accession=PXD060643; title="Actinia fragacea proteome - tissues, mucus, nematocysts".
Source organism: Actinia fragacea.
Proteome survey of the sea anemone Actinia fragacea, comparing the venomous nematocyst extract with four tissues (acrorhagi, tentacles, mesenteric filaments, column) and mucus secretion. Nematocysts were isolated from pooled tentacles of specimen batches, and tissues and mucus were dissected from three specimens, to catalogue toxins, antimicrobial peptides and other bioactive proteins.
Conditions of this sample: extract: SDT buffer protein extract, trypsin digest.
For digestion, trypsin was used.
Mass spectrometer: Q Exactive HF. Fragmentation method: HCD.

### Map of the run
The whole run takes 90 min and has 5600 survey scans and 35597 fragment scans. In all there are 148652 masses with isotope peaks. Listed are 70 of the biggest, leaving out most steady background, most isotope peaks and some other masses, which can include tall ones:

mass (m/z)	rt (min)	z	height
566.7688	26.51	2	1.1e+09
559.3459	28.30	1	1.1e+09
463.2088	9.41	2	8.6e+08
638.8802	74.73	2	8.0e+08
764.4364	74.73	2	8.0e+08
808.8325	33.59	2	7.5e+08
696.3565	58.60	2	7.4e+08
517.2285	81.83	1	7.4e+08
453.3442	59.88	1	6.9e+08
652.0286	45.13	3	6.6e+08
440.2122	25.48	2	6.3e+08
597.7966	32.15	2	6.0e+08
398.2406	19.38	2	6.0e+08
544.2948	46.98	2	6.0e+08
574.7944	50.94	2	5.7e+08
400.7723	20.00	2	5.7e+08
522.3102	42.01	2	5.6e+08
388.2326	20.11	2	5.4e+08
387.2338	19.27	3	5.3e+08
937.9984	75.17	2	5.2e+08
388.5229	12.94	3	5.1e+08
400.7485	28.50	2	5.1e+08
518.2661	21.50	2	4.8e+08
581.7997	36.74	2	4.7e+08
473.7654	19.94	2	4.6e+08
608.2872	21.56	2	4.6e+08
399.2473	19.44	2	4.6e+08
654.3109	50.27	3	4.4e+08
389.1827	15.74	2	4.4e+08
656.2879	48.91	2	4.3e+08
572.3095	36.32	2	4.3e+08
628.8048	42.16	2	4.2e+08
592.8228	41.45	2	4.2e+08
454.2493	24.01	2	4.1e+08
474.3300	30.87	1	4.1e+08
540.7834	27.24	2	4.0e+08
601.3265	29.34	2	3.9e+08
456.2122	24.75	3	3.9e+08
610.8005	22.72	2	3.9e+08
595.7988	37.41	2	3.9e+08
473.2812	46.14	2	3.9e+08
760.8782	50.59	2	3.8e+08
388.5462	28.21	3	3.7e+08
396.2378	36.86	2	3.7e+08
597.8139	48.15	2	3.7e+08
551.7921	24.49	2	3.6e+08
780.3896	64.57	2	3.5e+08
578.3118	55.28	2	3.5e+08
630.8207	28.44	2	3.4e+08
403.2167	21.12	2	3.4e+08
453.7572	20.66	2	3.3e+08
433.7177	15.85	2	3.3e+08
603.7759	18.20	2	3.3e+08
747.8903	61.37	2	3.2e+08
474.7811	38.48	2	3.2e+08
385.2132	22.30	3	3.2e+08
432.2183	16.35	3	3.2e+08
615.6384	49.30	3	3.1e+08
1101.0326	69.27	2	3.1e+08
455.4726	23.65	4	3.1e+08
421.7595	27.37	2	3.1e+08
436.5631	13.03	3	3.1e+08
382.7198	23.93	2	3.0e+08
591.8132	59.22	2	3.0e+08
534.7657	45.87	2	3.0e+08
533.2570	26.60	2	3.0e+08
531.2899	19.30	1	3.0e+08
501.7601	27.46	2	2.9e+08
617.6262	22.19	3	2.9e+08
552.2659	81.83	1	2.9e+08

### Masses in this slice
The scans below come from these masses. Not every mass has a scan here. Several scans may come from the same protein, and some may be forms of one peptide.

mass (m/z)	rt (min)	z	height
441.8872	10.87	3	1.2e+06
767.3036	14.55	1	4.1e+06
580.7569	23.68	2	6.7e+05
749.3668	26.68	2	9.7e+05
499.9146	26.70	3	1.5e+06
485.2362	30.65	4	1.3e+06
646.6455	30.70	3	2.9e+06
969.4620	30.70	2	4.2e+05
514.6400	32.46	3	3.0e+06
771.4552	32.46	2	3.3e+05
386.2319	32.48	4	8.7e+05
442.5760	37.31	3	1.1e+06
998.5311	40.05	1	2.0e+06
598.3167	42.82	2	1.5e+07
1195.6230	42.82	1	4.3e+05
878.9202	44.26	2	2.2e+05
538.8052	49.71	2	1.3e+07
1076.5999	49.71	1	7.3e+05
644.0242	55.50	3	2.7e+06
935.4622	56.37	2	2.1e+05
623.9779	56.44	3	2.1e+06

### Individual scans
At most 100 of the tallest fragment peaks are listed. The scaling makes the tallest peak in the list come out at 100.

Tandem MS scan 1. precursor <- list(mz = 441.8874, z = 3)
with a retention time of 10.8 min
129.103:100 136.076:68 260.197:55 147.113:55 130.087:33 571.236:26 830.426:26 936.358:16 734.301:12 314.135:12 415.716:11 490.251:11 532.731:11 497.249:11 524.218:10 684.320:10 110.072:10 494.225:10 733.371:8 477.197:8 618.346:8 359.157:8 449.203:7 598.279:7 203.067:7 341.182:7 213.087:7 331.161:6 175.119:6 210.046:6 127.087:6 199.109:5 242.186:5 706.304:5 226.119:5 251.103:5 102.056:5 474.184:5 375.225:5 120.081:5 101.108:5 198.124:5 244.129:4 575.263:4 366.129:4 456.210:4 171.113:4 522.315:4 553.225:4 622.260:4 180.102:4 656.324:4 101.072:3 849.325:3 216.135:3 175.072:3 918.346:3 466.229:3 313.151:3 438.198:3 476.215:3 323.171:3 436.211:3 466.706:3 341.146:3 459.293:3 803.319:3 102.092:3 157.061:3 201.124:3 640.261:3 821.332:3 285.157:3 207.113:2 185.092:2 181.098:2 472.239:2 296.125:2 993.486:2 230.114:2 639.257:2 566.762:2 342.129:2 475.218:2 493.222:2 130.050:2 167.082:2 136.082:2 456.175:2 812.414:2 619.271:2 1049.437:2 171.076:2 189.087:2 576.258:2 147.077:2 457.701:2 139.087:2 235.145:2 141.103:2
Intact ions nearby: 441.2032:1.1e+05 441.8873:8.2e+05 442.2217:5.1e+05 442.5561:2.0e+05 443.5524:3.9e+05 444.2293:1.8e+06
Best match: KSDYPN(deam)KDDIK - high
Protein: Uncharacterized protein LOC116296661 (LOC116296661, A0A6P8I7A6, Actinia tenebrosa)
Fragment ions:
147.113 → y1
260.197 → y2
375.225 → y3
490.251 → y4
618.346 → y5
733.371 → y6
830.426 → y7
415.716 → y7^2
993.486 → y8
497.249 → y8^2
598.279 → y10^2
216.135 → b2
331.161 → b3
494.225 → b4
706.304 → b6
475.218 → b8^2
532.731 → b9^2
129.103 → y1-18
130.087 → y1-17
242.186 → y2-18
472.239 → y4-18
812.414 → y7-18
198.124 → b2-18
199.109 → b2-17
313.151 → b3-18
314.135 → b3-17
476.215 → b4-18
477.197 → b4-17
466.706 → b8-17^2
524.218 → b9-17^2
101.108 → a1
466.229 → a4
436.211 → precursor-17^3
175.072 → internal SD-28
185.092 → internal PN(deam)-28
203.067 → internal SD
213.087 → internal PN(deam)
244.129 → internal N(deam)K
341.182 → internal PN(deam)K
359.157 → internal N(deam)KD
366.129 → internal SDY
456.210 → internal PN(deam)KD
474.184 → internal N(deam)KDD
571.236 → internal PN(deam)KDD
684.320 → internal PN(deam)KDDI
136.076 → imm. Y

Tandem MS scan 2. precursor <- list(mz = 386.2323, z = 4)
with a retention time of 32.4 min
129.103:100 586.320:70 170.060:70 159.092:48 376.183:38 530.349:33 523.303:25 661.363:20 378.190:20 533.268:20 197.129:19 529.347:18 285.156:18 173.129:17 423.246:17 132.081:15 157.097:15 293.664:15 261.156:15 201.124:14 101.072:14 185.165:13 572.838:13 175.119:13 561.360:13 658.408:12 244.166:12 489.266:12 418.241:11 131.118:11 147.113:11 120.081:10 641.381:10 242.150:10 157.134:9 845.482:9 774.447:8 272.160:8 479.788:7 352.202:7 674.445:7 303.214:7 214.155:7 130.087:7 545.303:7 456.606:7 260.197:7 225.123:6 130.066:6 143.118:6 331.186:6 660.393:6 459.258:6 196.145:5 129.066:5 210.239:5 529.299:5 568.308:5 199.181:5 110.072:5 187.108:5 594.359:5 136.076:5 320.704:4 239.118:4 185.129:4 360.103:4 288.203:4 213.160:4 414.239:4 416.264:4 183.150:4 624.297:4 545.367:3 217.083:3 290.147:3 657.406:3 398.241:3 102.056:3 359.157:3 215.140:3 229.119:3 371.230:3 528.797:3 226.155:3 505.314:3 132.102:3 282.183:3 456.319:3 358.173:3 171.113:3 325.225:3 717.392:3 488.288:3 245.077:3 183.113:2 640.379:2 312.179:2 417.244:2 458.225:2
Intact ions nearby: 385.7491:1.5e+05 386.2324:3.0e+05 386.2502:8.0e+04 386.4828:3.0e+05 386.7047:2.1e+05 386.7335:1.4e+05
Best match: GVQIVSLAIKDDRK - high
Protein: Uncharacterized protein LOC116296661 (LOC116296661, A0A6P8I7A6, Actinia tenebrosa)
Fragment ions:
147.113 → y1
303.214 → y2
418.241 → y3
533.268 → y4
661.363 → y5
331.186 → y5^2
774.447 → y6
845.482 → y7
423.246 → y7^2
479.788 → y8^2
523.303 → y9^2
572.838 → y10^2
157.097 → b2
285.156 → b3
398.241 → b4
130.087 → y1-17
414.239 → y7-18^2
129.103 → a2
272.160 → internal SLA
359.157 → internal KDD
371.230 → internal VSLA
101.072 → imm. Q

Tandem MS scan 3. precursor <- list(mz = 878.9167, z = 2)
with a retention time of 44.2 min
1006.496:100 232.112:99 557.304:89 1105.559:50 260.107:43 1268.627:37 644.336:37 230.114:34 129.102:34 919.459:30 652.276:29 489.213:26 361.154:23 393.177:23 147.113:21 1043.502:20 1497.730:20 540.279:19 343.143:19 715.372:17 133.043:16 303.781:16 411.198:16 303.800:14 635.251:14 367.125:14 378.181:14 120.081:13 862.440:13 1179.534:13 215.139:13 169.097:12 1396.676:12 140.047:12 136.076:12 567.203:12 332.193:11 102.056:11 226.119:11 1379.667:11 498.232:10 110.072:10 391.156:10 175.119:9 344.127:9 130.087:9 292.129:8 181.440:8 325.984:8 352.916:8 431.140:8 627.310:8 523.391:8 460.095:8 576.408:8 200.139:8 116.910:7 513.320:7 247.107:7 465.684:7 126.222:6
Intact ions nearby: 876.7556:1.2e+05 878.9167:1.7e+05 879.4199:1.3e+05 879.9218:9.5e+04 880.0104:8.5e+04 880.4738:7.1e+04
Best match: C(cam)VTQYVSGFASPQNAK - fairly high
Protein: Uncharacterized protein LOC116289386 (LOC116289386, A0A6P8HAH8, Actinia tenebrosa)
Fragment ions:
147.113 → y1
332.193 → y3
557.304 → y5
644.336 → y6
715.372 → y7
862.440 → y8
919.459 → y9
1006.496 → y10
1105.559 → y11
1268.627 → y12
1396.676 → y13
1497.730 → y14
260.107 → b2
361.154 → b3
489.213 → b4
652.276 → b5
129.102 → y1-18
130.087 → y1-17
200.139 → y2-18
540.279 → y5-17
627.310 → y6-17
1379.667 → y13-17
343.143 → b3-18
635.251 → b5-17
133.043 → a1
232.112 → a2
226.119 → internal PQ
230.114 → internal TQ
292.129 → internal QY
393.177 → internal TQY
411.198 → internal PQNA
120.081 → imm. F
136.076 → imm. Y

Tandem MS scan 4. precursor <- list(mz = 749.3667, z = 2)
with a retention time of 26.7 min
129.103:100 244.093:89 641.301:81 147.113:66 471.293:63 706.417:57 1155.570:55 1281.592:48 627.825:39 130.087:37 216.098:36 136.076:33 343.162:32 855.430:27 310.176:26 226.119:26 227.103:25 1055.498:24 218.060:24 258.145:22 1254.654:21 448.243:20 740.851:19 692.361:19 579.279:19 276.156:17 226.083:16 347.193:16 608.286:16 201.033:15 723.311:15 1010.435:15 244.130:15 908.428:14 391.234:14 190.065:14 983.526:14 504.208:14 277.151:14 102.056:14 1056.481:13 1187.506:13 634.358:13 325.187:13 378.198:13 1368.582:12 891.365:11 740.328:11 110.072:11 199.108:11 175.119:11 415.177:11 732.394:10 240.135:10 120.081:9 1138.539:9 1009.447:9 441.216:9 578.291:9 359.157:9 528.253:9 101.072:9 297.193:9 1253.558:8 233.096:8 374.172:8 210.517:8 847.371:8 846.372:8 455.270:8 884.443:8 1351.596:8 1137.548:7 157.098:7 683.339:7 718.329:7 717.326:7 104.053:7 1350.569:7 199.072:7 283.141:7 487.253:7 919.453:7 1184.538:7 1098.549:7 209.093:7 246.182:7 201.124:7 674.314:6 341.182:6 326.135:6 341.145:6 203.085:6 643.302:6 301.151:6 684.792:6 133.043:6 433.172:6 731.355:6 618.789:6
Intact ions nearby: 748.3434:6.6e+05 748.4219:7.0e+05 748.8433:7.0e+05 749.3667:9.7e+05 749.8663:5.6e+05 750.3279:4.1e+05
Best match: NEVGDKYLMTAEK - high
Protein: Protein disulfide-isomerase (LOC116299976, A0A6P8I7L6, Actinia tenebrosa)
Fragment ions:
147.113 → y1
276.156 → y2
347.193 → y3
448.243 → y4
579.279 → y5
692.361 → y6
855.430 → y7
983.526 → y8
1098.549 → y9
1155.570 → y10
578.291 → y10^2
1254.654 → y11
627.825 → y11^2
244.093 → b2
343.162 → b3
643.302 → b6
919.453 → b8
129.103 → y1-18
130.087 → y1-17
258.145 → y2-18
1138.539 → y10-17
683.339 → y12-18^2
226.083 → b2-18
326.135 → b3-17
216.098 → a2
740.851 → precursor-17^2
301.151 → internal GDK
102.056 → imm. E
104.053 → imm. M
136.076 → imm. Y

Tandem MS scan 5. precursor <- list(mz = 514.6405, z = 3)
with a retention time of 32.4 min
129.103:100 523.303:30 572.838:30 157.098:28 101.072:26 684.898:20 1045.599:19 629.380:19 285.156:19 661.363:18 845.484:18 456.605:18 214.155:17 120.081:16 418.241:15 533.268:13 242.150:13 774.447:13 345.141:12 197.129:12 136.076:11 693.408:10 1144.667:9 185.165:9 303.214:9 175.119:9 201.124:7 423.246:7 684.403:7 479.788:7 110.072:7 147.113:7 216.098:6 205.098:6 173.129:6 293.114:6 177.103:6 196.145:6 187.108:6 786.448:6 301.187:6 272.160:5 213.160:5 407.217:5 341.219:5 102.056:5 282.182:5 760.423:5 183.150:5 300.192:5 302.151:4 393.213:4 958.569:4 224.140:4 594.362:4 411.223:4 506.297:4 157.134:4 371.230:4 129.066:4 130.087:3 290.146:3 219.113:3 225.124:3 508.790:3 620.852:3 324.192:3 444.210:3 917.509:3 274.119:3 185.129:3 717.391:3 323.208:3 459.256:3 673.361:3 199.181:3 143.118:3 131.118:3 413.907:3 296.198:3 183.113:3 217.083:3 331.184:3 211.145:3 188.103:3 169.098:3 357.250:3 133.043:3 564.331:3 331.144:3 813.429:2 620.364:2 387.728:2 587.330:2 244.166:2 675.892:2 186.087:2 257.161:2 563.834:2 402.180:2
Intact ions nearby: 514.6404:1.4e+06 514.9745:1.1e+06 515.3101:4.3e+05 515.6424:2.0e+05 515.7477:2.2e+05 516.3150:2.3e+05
Same neutral mass as scan 2, at another charge and at about the same time. The peaks in common include scan 2's y5, y5^2, y6, y7, y7^2, y8^2, y9^2 and y10^2.
Best match: GVQIVSLAIKDDRK - high
Protein: Uncharacterized protein LOC116296661 (LOC116296661, A0A6P8I7A6, Actinia tenebrosa)
Fragment ions:
147.113 → y1
303.214 → y2
418.241 → y3
533.268 → y4
661.363 → y5
331.184 → y5^2
774.447 → y6
387.728 → y6^2
845.484 → y7
423.246 → y7^2
958.569 → y8
479.788 → y8^2
1045.599 → y9
523.303 → y9^2
1144.667 → y10
572.838 → y10^2
629.380 → y11^2
693.408 → y12^2
157.098 → b2
285.156 → b3
130.087 → y1-17
563.834 → y10-18^2
684.403 → y12-18^2
684.898 → y12-17^2
129.103 → a2
257.161 → a3
157.134 → internal LA-28
169.098 → internal VS-18
173.129 → internal SL-28
183.113 → internal SL-18
185.129 → internal LA
185.165 → internal IV-28
187.108 → internal VS
201.124 → internal SL
213.160 → internal IV
214.155 → internal QI-28
242.150 → internal QI
272.160 → internal SLA
282.182 → internal IVS-18
300.192 → internal IVS
341.219 → internal VQI
371.230 → internal VSLA
101.072 → imm. Q
564.331 → y10-18^2 13C

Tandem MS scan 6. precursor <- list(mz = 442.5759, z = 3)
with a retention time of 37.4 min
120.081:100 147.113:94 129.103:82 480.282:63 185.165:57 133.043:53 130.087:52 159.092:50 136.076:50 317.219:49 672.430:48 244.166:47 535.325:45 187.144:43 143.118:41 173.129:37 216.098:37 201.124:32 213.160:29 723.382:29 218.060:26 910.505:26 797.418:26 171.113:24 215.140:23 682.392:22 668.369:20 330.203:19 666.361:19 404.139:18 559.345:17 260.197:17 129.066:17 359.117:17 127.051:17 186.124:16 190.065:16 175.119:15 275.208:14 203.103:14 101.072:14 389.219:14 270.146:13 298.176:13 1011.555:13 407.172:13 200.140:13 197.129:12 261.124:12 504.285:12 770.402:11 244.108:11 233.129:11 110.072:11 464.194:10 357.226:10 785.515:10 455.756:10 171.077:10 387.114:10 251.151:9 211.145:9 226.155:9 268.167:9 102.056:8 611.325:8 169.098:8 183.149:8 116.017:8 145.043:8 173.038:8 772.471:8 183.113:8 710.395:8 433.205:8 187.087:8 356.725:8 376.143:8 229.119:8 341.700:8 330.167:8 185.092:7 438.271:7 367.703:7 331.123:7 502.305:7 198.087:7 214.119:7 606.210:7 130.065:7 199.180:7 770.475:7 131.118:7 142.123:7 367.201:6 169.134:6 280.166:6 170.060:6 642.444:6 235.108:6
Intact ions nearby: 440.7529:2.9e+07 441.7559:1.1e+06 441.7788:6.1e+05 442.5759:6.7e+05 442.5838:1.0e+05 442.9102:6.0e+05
Best match: TNVTLDFPYKK - high
Protein: Chloride intracellular channel exc-4-like (LOC116305270, A0A6P8IYY3, Actinia tenebrosa)
Fragment ions:
147.113 → y1
275.208 → y2
438.271 → y3
535.325 → y4
268.167 → y4^2
682.392 → y5
341.700 → y5^2
797.418 → y6
910.505 → y7
455.756 → y7^2
1011.555 → y8
216.098 → b2
129.103 → y1-18
130.087 → y1-17
198.087 → b2-18
330.167 → internal TLD
389.219 → internal PYK
120.081 → imm. F
136.076 → imm. Y

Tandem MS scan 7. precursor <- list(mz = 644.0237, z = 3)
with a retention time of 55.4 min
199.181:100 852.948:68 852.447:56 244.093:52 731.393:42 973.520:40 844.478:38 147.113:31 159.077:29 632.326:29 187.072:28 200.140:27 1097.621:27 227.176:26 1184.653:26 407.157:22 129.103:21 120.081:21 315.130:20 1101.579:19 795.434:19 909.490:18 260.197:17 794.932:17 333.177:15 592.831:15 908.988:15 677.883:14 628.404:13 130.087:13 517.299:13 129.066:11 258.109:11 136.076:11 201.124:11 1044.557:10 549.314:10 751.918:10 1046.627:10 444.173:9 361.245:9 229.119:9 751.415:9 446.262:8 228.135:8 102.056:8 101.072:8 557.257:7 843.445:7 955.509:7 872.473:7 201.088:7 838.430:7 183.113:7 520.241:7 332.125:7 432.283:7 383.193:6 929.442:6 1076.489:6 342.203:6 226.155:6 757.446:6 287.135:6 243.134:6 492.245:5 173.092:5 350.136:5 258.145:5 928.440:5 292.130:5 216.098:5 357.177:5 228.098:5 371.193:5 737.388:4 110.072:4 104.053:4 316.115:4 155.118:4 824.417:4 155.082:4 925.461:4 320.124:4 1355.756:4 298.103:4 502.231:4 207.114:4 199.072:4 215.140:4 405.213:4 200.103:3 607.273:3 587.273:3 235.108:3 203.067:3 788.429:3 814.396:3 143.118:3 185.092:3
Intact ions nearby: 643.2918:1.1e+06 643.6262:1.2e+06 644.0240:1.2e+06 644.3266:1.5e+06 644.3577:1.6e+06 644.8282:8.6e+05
Best match: LLDSFGISPKDEPVATIK - high
Protein: Protein disulfide-isomerase (LOC116299976, A0A6P8I7L6, Actinia tenebrosa)
Fragment ions:
147.113 → y1
260.197 → y2
361.245 → y3
432.283 → y4
628.404 → y6
757.446 → y7
872.473 → y8
1097.621 → y10
549.314 → y10^2
1184.653 → y11
592.831 → y11^2
677.883 → y13^2
751.415 → y14^2
794.932 → y15^2
852.447 → y16^2
908.988 → y17^2
227.176 → b2
342.203 → b3
129.103 → y1-18
130.087 → y1-17
843.445 → y16-18^2
199.181 → a2
258.145 → internal GIS
292.130 → internal SFG
332.125 → internal DSF-18
350.136 → internal DSF
405.213 → internal SFGI
407.157 → internal DSFG
102.056 → imm. E
120.081 → imm. F
751.918 → y14^2 13C
795.434 → y15^2 13C
852.948 → y16^2 13C
909.490 → y17^2 13C

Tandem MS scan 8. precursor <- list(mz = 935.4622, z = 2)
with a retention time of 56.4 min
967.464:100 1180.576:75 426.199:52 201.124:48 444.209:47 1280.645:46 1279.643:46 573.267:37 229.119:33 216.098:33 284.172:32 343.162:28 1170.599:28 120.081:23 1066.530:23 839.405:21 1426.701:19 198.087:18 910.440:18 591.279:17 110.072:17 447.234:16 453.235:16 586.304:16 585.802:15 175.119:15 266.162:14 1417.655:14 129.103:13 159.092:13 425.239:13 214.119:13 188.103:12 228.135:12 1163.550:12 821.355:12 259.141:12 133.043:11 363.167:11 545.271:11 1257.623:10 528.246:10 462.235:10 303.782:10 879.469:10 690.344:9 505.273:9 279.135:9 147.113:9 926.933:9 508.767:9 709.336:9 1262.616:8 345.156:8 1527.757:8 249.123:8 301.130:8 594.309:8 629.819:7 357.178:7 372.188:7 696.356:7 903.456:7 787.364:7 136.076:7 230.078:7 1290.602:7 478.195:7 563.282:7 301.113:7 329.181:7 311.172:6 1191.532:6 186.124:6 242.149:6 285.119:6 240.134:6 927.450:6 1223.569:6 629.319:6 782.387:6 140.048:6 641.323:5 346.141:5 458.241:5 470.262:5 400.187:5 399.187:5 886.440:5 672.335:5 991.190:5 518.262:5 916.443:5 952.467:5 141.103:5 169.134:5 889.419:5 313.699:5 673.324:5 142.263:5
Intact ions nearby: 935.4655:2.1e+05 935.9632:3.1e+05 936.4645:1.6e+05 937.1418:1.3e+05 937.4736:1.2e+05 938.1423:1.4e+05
Best match: DINTFVNVGAGSTFYHK - high
Protein: Chloride intracellular channel exc-4-like (LOC116305270, A0A6P8IYY3, Actinia tenebrosa)
Fragment ions:
147.113 → y1
284.172 → y2
447.234 → y3
594.309 → y4
782.387 → y6
839.405 → y7
910.440 → y8
967.464 → y9
1066.530 → y10
1180.576 → y11
1279.643 → y12
1426.701 → y13
1527.757 → y14
229.119 → b2
343.162 → b3
444.209 → b4
591.279 → b5
690.344 → b6
903.456 → b8
129.103 → y1-18
266.162 → y2-18
1163.550 → y11-17
1262.616 → y12-17
426.199 → b4-18
573.267 → b5-18
672.335 → b6-18
673.324 → b6-17
787.364 → b7-17
886.440 → b8-17
201.124 → a2
563.282 → a5
186.124 → internal VN-28
188.103 → internal NT-28
198.087 → internal NT-18
214.119 → internal VN
216.098 → internal NT
228.135 → internal IN
249.123 → internal TF
301.130 → internal YH
311.172 → internal INT-18
329.181 → internal INT
345.156 → internal NTF-18
363.167 → internal NTF
462.235 → internal NTFV
110.072 → imm. H
120.081 → imm. F
136.076 → imm. Y
1280.645 → y12 13C

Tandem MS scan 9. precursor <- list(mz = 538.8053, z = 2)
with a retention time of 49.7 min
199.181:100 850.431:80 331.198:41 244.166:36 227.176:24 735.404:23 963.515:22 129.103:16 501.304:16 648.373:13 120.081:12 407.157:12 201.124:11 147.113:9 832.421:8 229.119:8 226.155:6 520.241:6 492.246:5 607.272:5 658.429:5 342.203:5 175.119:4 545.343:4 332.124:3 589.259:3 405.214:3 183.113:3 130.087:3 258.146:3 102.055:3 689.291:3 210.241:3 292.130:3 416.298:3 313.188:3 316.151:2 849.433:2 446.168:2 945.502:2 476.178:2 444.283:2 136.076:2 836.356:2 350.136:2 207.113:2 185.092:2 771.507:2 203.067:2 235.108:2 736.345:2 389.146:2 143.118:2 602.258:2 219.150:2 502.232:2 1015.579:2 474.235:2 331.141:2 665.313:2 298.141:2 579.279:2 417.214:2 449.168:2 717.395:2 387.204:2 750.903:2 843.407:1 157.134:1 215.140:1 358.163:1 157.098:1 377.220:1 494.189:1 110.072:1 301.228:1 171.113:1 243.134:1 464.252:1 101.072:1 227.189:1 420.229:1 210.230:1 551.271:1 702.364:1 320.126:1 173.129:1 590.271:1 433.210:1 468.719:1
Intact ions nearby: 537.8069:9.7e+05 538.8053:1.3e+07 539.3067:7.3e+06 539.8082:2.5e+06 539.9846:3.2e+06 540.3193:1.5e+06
Against scan 7, the neutral mass is about 853.45 Da lighter. Recurring here: scan 7's b2, b3 and y1. Shifted by that mass: that scan's y10 to 244.166 (y2 here), y11 to 331.198 (y3 here).
Best match: LLDSFGISPK - high
Protein: Protein disulfide-isomerase (LOC116299976, A0A6P8I7L6, Actinia tenebrosa)
Fragment ions:
147.113 → y1
244.166 → y2
331.198 → y3
444.283 → y4
501.304 → y5
648.373 → y6
735.404 → y7
850.431 → y8
963.515 → y9
227.176 → b2
342.203 → b3
129.103 → y1-18
130.087 → y1-17
226.155 → y2-18
313.188 → y3-18
717.395 → y7-18
832.421 → y8-18
945.502 → y9-18
199.181 → a2
143.118 → internal GI-28
157.098 → internal SP-28
171.113 → internal GI
173.129 → internal IS-28
183.113 → internal IS-18
185.092 → internal SP
201.124 → internal IS
203.067 → internal DS
207.113 → internal SF-28
229.119 → internal LD
235.108 → internal SF
258.146 → internal GIS
292.130 → internal SFG
298.141 → internal LDS-18
316.151 → internal LDS
332.124 → internal DSF-18
350.136 → internal DSF
405.214 → internal SFGI
407.157 → internal DSFG
120.081 → imm. F

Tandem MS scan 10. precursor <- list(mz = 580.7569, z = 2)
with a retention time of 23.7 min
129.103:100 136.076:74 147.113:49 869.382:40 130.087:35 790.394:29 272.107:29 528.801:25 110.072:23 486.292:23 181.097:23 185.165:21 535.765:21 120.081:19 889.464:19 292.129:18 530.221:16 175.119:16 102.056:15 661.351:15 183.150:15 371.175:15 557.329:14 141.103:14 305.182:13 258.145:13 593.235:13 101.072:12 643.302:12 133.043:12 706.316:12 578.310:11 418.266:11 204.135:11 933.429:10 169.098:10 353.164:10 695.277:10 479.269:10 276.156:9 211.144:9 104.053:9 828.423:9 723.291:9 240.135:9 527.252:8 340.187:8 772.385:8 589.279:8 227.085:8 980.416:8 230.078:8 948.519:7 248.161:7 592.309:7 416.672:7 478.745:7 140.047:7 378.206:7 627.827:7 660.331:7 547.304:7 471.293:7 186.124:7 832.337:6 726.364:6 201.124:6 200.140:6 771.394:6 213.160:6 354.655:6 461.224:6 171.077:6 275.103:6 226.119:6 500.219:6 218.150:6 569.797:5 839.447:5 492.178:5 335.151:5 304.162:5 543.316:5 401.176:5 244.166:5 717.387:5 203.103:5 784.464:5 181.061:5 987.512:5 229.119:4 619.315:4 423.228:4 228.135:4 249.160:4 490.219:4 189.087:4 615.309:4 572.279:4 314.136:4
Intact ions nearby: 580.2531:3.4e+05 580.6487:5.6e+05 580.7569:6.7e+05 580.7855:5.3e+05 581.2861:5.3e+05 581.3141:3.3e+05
Best match: YQYIC(cam)EER - high
Protein: Uncharacterized protein LOC116307407 (LOC116307407, A0A6P8J6K3, Actinia tenebrosa)
Fragment ions:
175.119 → y1
304.162 → y2
593.235 → y4
706.316 → y5
869.382 → y6
292.129 → b2
980.416 → y7-17
490.219 → y7-18^2
275.103 → b2-17
101.072 → imm. Q
102.056 → imm. E
133.043 → imm. C(cam)
136.076 → imm. Y

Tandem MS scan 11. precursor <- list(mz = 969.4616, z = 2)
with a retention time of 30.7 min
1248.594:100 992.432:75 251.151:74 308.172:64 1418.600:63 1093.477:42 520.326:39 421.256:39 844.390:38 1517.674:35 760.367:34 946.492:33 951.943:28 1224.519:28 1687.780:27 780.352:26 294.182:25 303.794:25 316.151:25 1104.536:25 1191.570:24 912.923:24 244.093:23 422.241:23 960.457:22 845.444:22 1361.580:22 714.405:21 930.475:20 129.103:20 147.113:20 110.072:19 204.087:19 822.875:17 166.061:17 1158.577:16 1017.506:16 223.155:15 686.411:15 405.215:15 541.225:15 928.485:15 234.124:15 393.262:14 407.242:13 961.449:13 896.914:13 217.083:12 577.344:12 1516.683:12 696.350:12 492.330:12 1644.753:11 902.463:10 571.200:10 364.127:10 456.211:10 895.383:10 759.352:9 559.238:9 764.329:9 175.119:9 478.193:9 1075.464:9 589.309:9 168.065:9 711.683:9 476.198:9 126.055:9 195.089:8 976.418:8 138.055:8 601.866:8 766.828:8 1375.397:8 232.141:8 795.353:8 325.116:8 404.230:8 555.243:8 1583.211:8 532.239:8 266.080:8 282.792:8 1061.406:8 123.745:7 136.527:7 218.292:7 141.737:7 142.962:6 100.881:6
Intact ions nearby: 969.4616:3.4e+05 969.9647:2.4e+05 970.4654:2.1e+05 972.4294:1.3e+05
Best match: LHGLVGHMTPDNEDQFK - high
Protein: Protein disulfide-isomerase (LOC116299976, A0A6P8I7L6, Actinia tenebrosa)
Fragment ions:
147.113 → y1
294.182 → y2
422.241 → y3
780.352 → y6
895.383 → y7
992.432 → y8
1093.477 → y9
1224.519 → y10
1361.580 → y11
1418.600 → y12
1517.674 → y13
1687.780 → y15
844.390 → y15^2
912.923 → y16^2
251.151 → b2
308.172 → b3
421.256 → b4
520.326 → b5
577.344 → b6
714.405 → b7
845.444 → b8
946.492 → b9
1158.577 → b11
1516.683 → b14
1644.753 → b15
822.875 → b15^2
129.103 → y1-18
404.230 → y3-18
405.215 → y3-17
1075.464 → y9-18
928.485 → b9-18
223.155 → a2
393.262 → a4
492.330 → a5
686.411 → a7
960.457 → precursor-18^2
195.089 → internal HG
244.093 → internal NE
407.242 → internal HGLV
571.200 → internal PDNED
110.072 → imm. H

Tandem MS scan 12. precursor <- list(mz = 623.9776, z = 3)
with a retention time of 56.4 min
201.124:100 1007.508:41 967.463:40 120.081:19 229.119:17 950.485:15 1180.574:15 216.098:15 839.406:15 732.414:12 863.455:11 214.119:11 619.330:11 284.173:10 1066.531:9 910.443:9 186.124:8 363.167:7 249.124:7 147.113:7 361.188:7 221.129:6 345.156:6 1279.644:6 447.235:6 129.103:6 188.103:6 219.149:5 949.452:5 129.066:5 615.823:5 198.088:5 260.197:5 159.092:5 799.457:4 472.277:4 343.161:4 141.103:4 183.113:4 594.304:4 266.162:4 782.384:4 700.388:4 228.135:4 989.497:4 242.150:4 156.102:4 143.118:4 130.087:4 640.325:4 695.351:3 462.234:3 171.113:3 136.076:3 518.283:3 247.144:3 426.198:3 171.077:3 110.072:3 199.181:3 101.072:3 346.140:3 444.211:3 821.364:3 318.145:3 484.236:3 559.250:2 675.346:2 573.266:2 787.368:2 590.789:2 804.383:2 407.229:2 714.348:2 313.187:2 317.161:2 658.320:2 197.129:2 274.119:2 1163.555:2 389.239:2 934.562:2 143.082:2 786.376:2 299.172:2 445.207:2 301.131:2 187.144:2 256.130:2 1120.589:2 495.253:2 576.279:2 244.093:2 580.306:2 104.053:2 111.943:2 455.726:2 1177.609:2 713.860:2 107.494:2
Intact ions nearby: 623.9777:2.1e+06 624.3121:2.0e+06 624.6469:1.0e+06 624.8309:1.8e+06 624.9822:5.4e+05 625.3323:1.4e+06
The same neutral mass as scan 8, at another charge and at about the same time. The peaks in common include that scan's y4, y6, y7, y8, y9, y10, y11 and y12.
Best match: DINTFVNVGAGSTFYHK - high
Protein: Chloride intracellular channel exc-4-like (LOC116305270, A0A6P8IYY3, Actinia tenebrosa)
Fragment ions:
147.113 → y1
284.173 → y2
447.235 → y3
594.304 → y4
695.351 → y5
782.384 → y6
839.406 → y7
910.443 → y8
455.726 → y8^2
967.463 → y9
484.236 → y9^2
1066.531 → y10
1180.574 → y11
590.789 → y11^2
1279.644 → y12
640.325 → y12^2
713.860 → y13^2
229.119 → b2
343.161 → b3
444.211 → b4
804.383 → b7
129.103 → y1-18
130.087 → y1-17
266.162 → y2-18
949.452 → y9-18
1163.555 → y11-17
426.198 → b4-18
573.266 → b5-18
786.376 → b7-18
787.368 → b7-17
201.124 → a2
101.072 → internal GA-28
129.066 → internal GA
186.124 → internal VN-28
188.103 → internal NT-28
198.088 → internal NT-18
214.119 → internal VN
216.098 → internal NT
219.149 → internal FV-28
221.129 → internal TF-28
228.135 → internal IN
247.144 → internal FV
249.124 → internal TF
301.131 → internal YH
313.187 → internal VNV
345.156 → internal NTF-18
361.188 → internal FVN
363.167 → internal NTF
462.234 → internal NTFV
110.072 → imm. H
120.081 → imm. F
136.076 → imm. Y

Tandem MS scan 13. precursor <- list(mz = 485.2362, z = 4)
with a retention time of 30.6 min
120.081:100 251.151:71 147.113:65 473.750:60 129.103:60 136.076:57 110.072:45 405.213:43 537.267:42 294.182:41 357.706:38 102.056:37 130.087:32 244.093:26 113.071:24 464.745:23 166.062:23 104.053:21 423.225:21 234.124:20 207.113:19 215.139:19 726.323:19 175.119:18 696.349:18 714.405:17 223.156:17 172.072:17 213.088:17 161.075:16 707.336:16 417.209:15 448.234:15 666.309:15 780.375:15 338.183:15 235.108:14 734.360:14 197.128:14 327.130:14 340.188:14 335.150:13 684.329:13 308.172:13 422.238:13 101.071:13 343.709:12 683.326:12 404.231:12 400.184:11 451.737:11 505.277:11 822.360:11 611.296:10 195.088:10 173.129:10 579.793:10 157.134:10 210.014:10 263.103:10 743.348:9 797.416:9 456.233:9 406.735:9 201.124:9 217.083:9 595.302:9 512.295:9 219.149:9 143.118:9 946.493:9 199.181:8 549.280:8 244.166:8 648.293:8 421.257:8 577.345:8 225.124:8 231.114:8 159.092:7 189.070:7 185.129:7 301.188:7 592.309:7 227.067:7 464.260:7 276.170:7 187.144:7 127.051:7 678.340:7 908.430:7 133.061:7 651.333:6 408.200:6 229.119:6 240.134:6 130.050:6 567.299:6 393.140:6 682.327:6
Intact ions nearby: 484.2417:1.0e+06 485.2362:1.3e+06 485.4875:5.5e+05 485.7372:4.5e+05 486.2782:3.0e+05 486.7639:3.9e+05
The same neutral mass as scan 11, at another charge and at about the same time. Recurring here: that scan's b3, b4, b6, b7, b9, y1, y2 and y3.
Best match: LHGLVGHMTPDNEDQFK - high
Protein: Protein disulfide-isomerase (LOC116299976, A0A6P8I7L6, Actinia tenebrosa)
Fragment ions:
147.113 → y1
294.182 → y2
422.238 → y3
537.267 → y4
666.309 → y5
251.151 → b2
308.172 → b3
421.257 → b4
577.345 → b6
714.405 → b7
357.706 → b7^2
423.225 → b8^2
946.493 → b9
473.750 → b9^2
579.793 → b11^2
129.103 → y1-18
130.087 → y1-17
276.170 → y2-18
404.231 → y3-18
405.213 → y3-17
648.293 → y5-18
464.745 → b9-18^2
223.156 → a2
195.088 → internal HG
213.088 → internal PD
244.093 → internal NE
327.130 → internal PDN
101.071 → imm. Q
102.056 → imm. E
104.053 → imm. M
110.072 → imm. H
120.081 → imm. F

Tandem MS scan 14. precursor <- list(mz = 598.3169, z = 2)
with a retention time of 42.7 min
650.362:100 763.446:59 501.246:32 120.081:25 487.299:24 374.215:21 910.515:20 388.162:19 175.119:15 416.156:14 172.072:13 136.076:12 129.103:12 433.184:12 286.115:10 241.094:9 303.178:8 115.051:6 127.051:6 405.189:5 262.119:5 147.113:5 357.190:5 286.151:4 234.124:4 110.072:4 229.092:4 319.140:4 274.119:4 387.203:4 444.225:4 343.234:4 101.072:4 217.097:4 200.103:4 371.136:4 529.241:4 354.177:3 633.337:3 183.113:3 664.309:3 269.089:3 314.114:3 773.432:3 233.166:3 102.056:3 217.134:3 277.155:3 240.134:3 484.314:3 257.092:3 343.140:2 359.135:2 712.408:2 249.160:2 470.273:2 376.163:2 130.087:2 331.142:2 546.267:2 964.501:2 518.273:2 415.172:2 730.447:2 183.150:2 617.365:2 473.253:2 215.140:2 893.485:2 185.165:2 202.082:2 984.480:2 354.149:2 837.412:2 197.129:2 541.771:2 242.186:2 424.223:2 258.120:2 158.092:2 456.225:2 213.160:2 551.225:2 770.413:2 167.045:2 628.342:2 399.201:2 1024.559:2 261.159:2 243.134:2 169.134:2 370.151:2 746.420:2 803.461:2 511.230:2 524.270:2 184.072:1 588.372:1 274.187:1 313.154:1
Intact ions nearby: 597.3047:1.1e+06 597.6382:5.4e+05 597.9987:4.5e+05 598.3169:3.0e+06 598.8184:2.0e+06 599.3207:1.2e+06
Best match: GGGNFIYLAQR - high
Protein: Uncharacterized protein LOC116296661 (LOC116296661, A0A6P8I7A6, Actinia tenebrosa)
Fragment ions:
175.119 → y1
303.178 → y2
374.215 → y3
487.299 → y4
650.362 → y5
763.446 → y6
910.515 → y7
1024.559 → y8
115.051 → b2
172.072 → b3
286.115 → b4
433.184 → b5
546.267 → b6
158.092 → y1-17
286.151 → y2-17
357.190 → y3-17
470.273 → y4-17
633.337 → y5-17
746.420 → y6-17
893.485 → y7-17
269.089 → b4-17
415.172 → b5-18
416.156 → b5-17
529.241 → b6-17
258.120 → a4
405.189 → a5
518.273 → a6
200.103 → internal AQ
229.092 → internal GGN
233.166 → internal FI-28
234.124 → internal NF-28
249.160 → internal IY-28
261.159 → internal FI
262.119 → internal NF
277.155 → internal IY
319.140 → internal GNF
376.163 → internal GGNF
424.223 → internal FIY
101.072 → imm. Q
120.081 → imm. F
136.076 → imm. Y

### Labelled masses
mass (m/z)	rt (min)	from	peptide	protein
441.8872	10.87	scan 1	KSDYPN(deam)KDDIK	Uncharacterized protein LOC116296661 (A0A6P8I7A6)
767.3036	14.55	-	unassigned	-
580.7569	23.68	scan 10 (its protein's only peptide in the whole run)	YQYIC(cam)EER	Uncharacterized protein LOC116307407 (A0A6P8J6K3) (rests on one peptide)
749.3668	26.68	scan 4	NEVGDKYLMTAEK	Protein disulfide-isomerase (A0A6P8I7L6)
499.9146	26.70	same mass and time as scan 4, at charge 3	NEVGDKYLMTAEK	Protein disulfide-isomerase (A0A6P8I7L6)
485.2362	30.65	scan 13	LHGLVGHMTPDNEDQFK	Protein disulfide-isomerase (A0A6P8I7L6)
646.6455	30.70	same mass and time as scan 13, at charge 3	LHGLVGHMTPDNEDQFK	Protein disulfide-isomerase (A0A6P8I7L6)
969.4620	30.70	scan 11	LHGLVGHMTPDNEDQFK	Protein disulfide-isomerase (A0A6P8I7L6)
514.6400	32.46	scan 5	GVQIVSLAIKDDRK	Uncharacterized protein LOC116296661 (A0A6P8I7A6)
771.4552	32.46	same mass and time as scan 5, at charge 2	GVQIVSLAIKDDRK	Uncharacterized protein LOC116296661 (A0A6P8I7A6)
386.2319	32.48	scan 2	GVQIVSLAIKDDRK	Uncharacterized protein LOC116296661 (A0A6P8I7A6)
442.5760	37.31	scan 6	TNVTLDFPYKK	Chloride intracellular channel exc-4-like (A0A6P8IYY3)
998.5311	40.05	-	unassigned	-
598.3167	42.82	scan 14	GGGNFIYLAQR	Uncharacterized protein LOC116296661 (A0A6P8I7A6)
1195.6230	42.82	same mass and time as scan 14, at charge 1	GGGNFIYLAQR	Uncharacterized protein LOC116296661 (A0A6P8I7A6)
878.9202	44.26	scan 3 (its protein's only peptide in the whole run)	C(cam)VTQYVSGFASPQNAK	Uncharacterized protein LOC116289386 (A0A6P8HAH8) (rests on one peptide)
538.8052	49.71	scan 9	LLDSFGISPK	Protein disulfide-isomerase (A0A6P8I7L6)
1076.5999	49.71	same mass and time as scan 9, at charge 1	LLDSFGISPK	Protein disulfide-isomerase (A0A6P8I7L6)
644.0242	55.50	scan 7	LLDSFGISPKDEPVATIK	Protein disulfide-isomerase (A0A6P8I7L6)
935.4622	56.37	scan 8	DINTFVNVGAGSTFYHK	Chloride intracellular channel exc-4-like (A0A6P8IYY3)
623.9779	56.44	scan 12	DINTFVNVGAGSTFYHK	Chloride intracellular channel exc-4-like (A0A6P8IYY3)

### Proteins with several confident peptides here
- Scans 1, 2, 5 and 14: 3 peptides of Uncharacterized protein LOC116296661 (LOC116296661, A0A6P8I7A6, Actinia tenebrosa). These scans cover residues 19-29, 40-50 and 74-87 of its 104 residues.
- Scans 4, 7, 9, 11 and 13: 4 peptides of Protein disulfide-isomerase (LOC116299976, A0A6P8I7L6, Actinia tenebrosa). These scans cover residues 1024-1040 and 1092-1122 of its 1286 residues.
- Scans 6, 8 and 12: 2 peptides of Chloride intracellular channel exc-4-like (LOC116305270, A0A6P8IYY3, Actinia tenebrosa). These scans cover residues 55-65 and 104-120 of its 254 residues.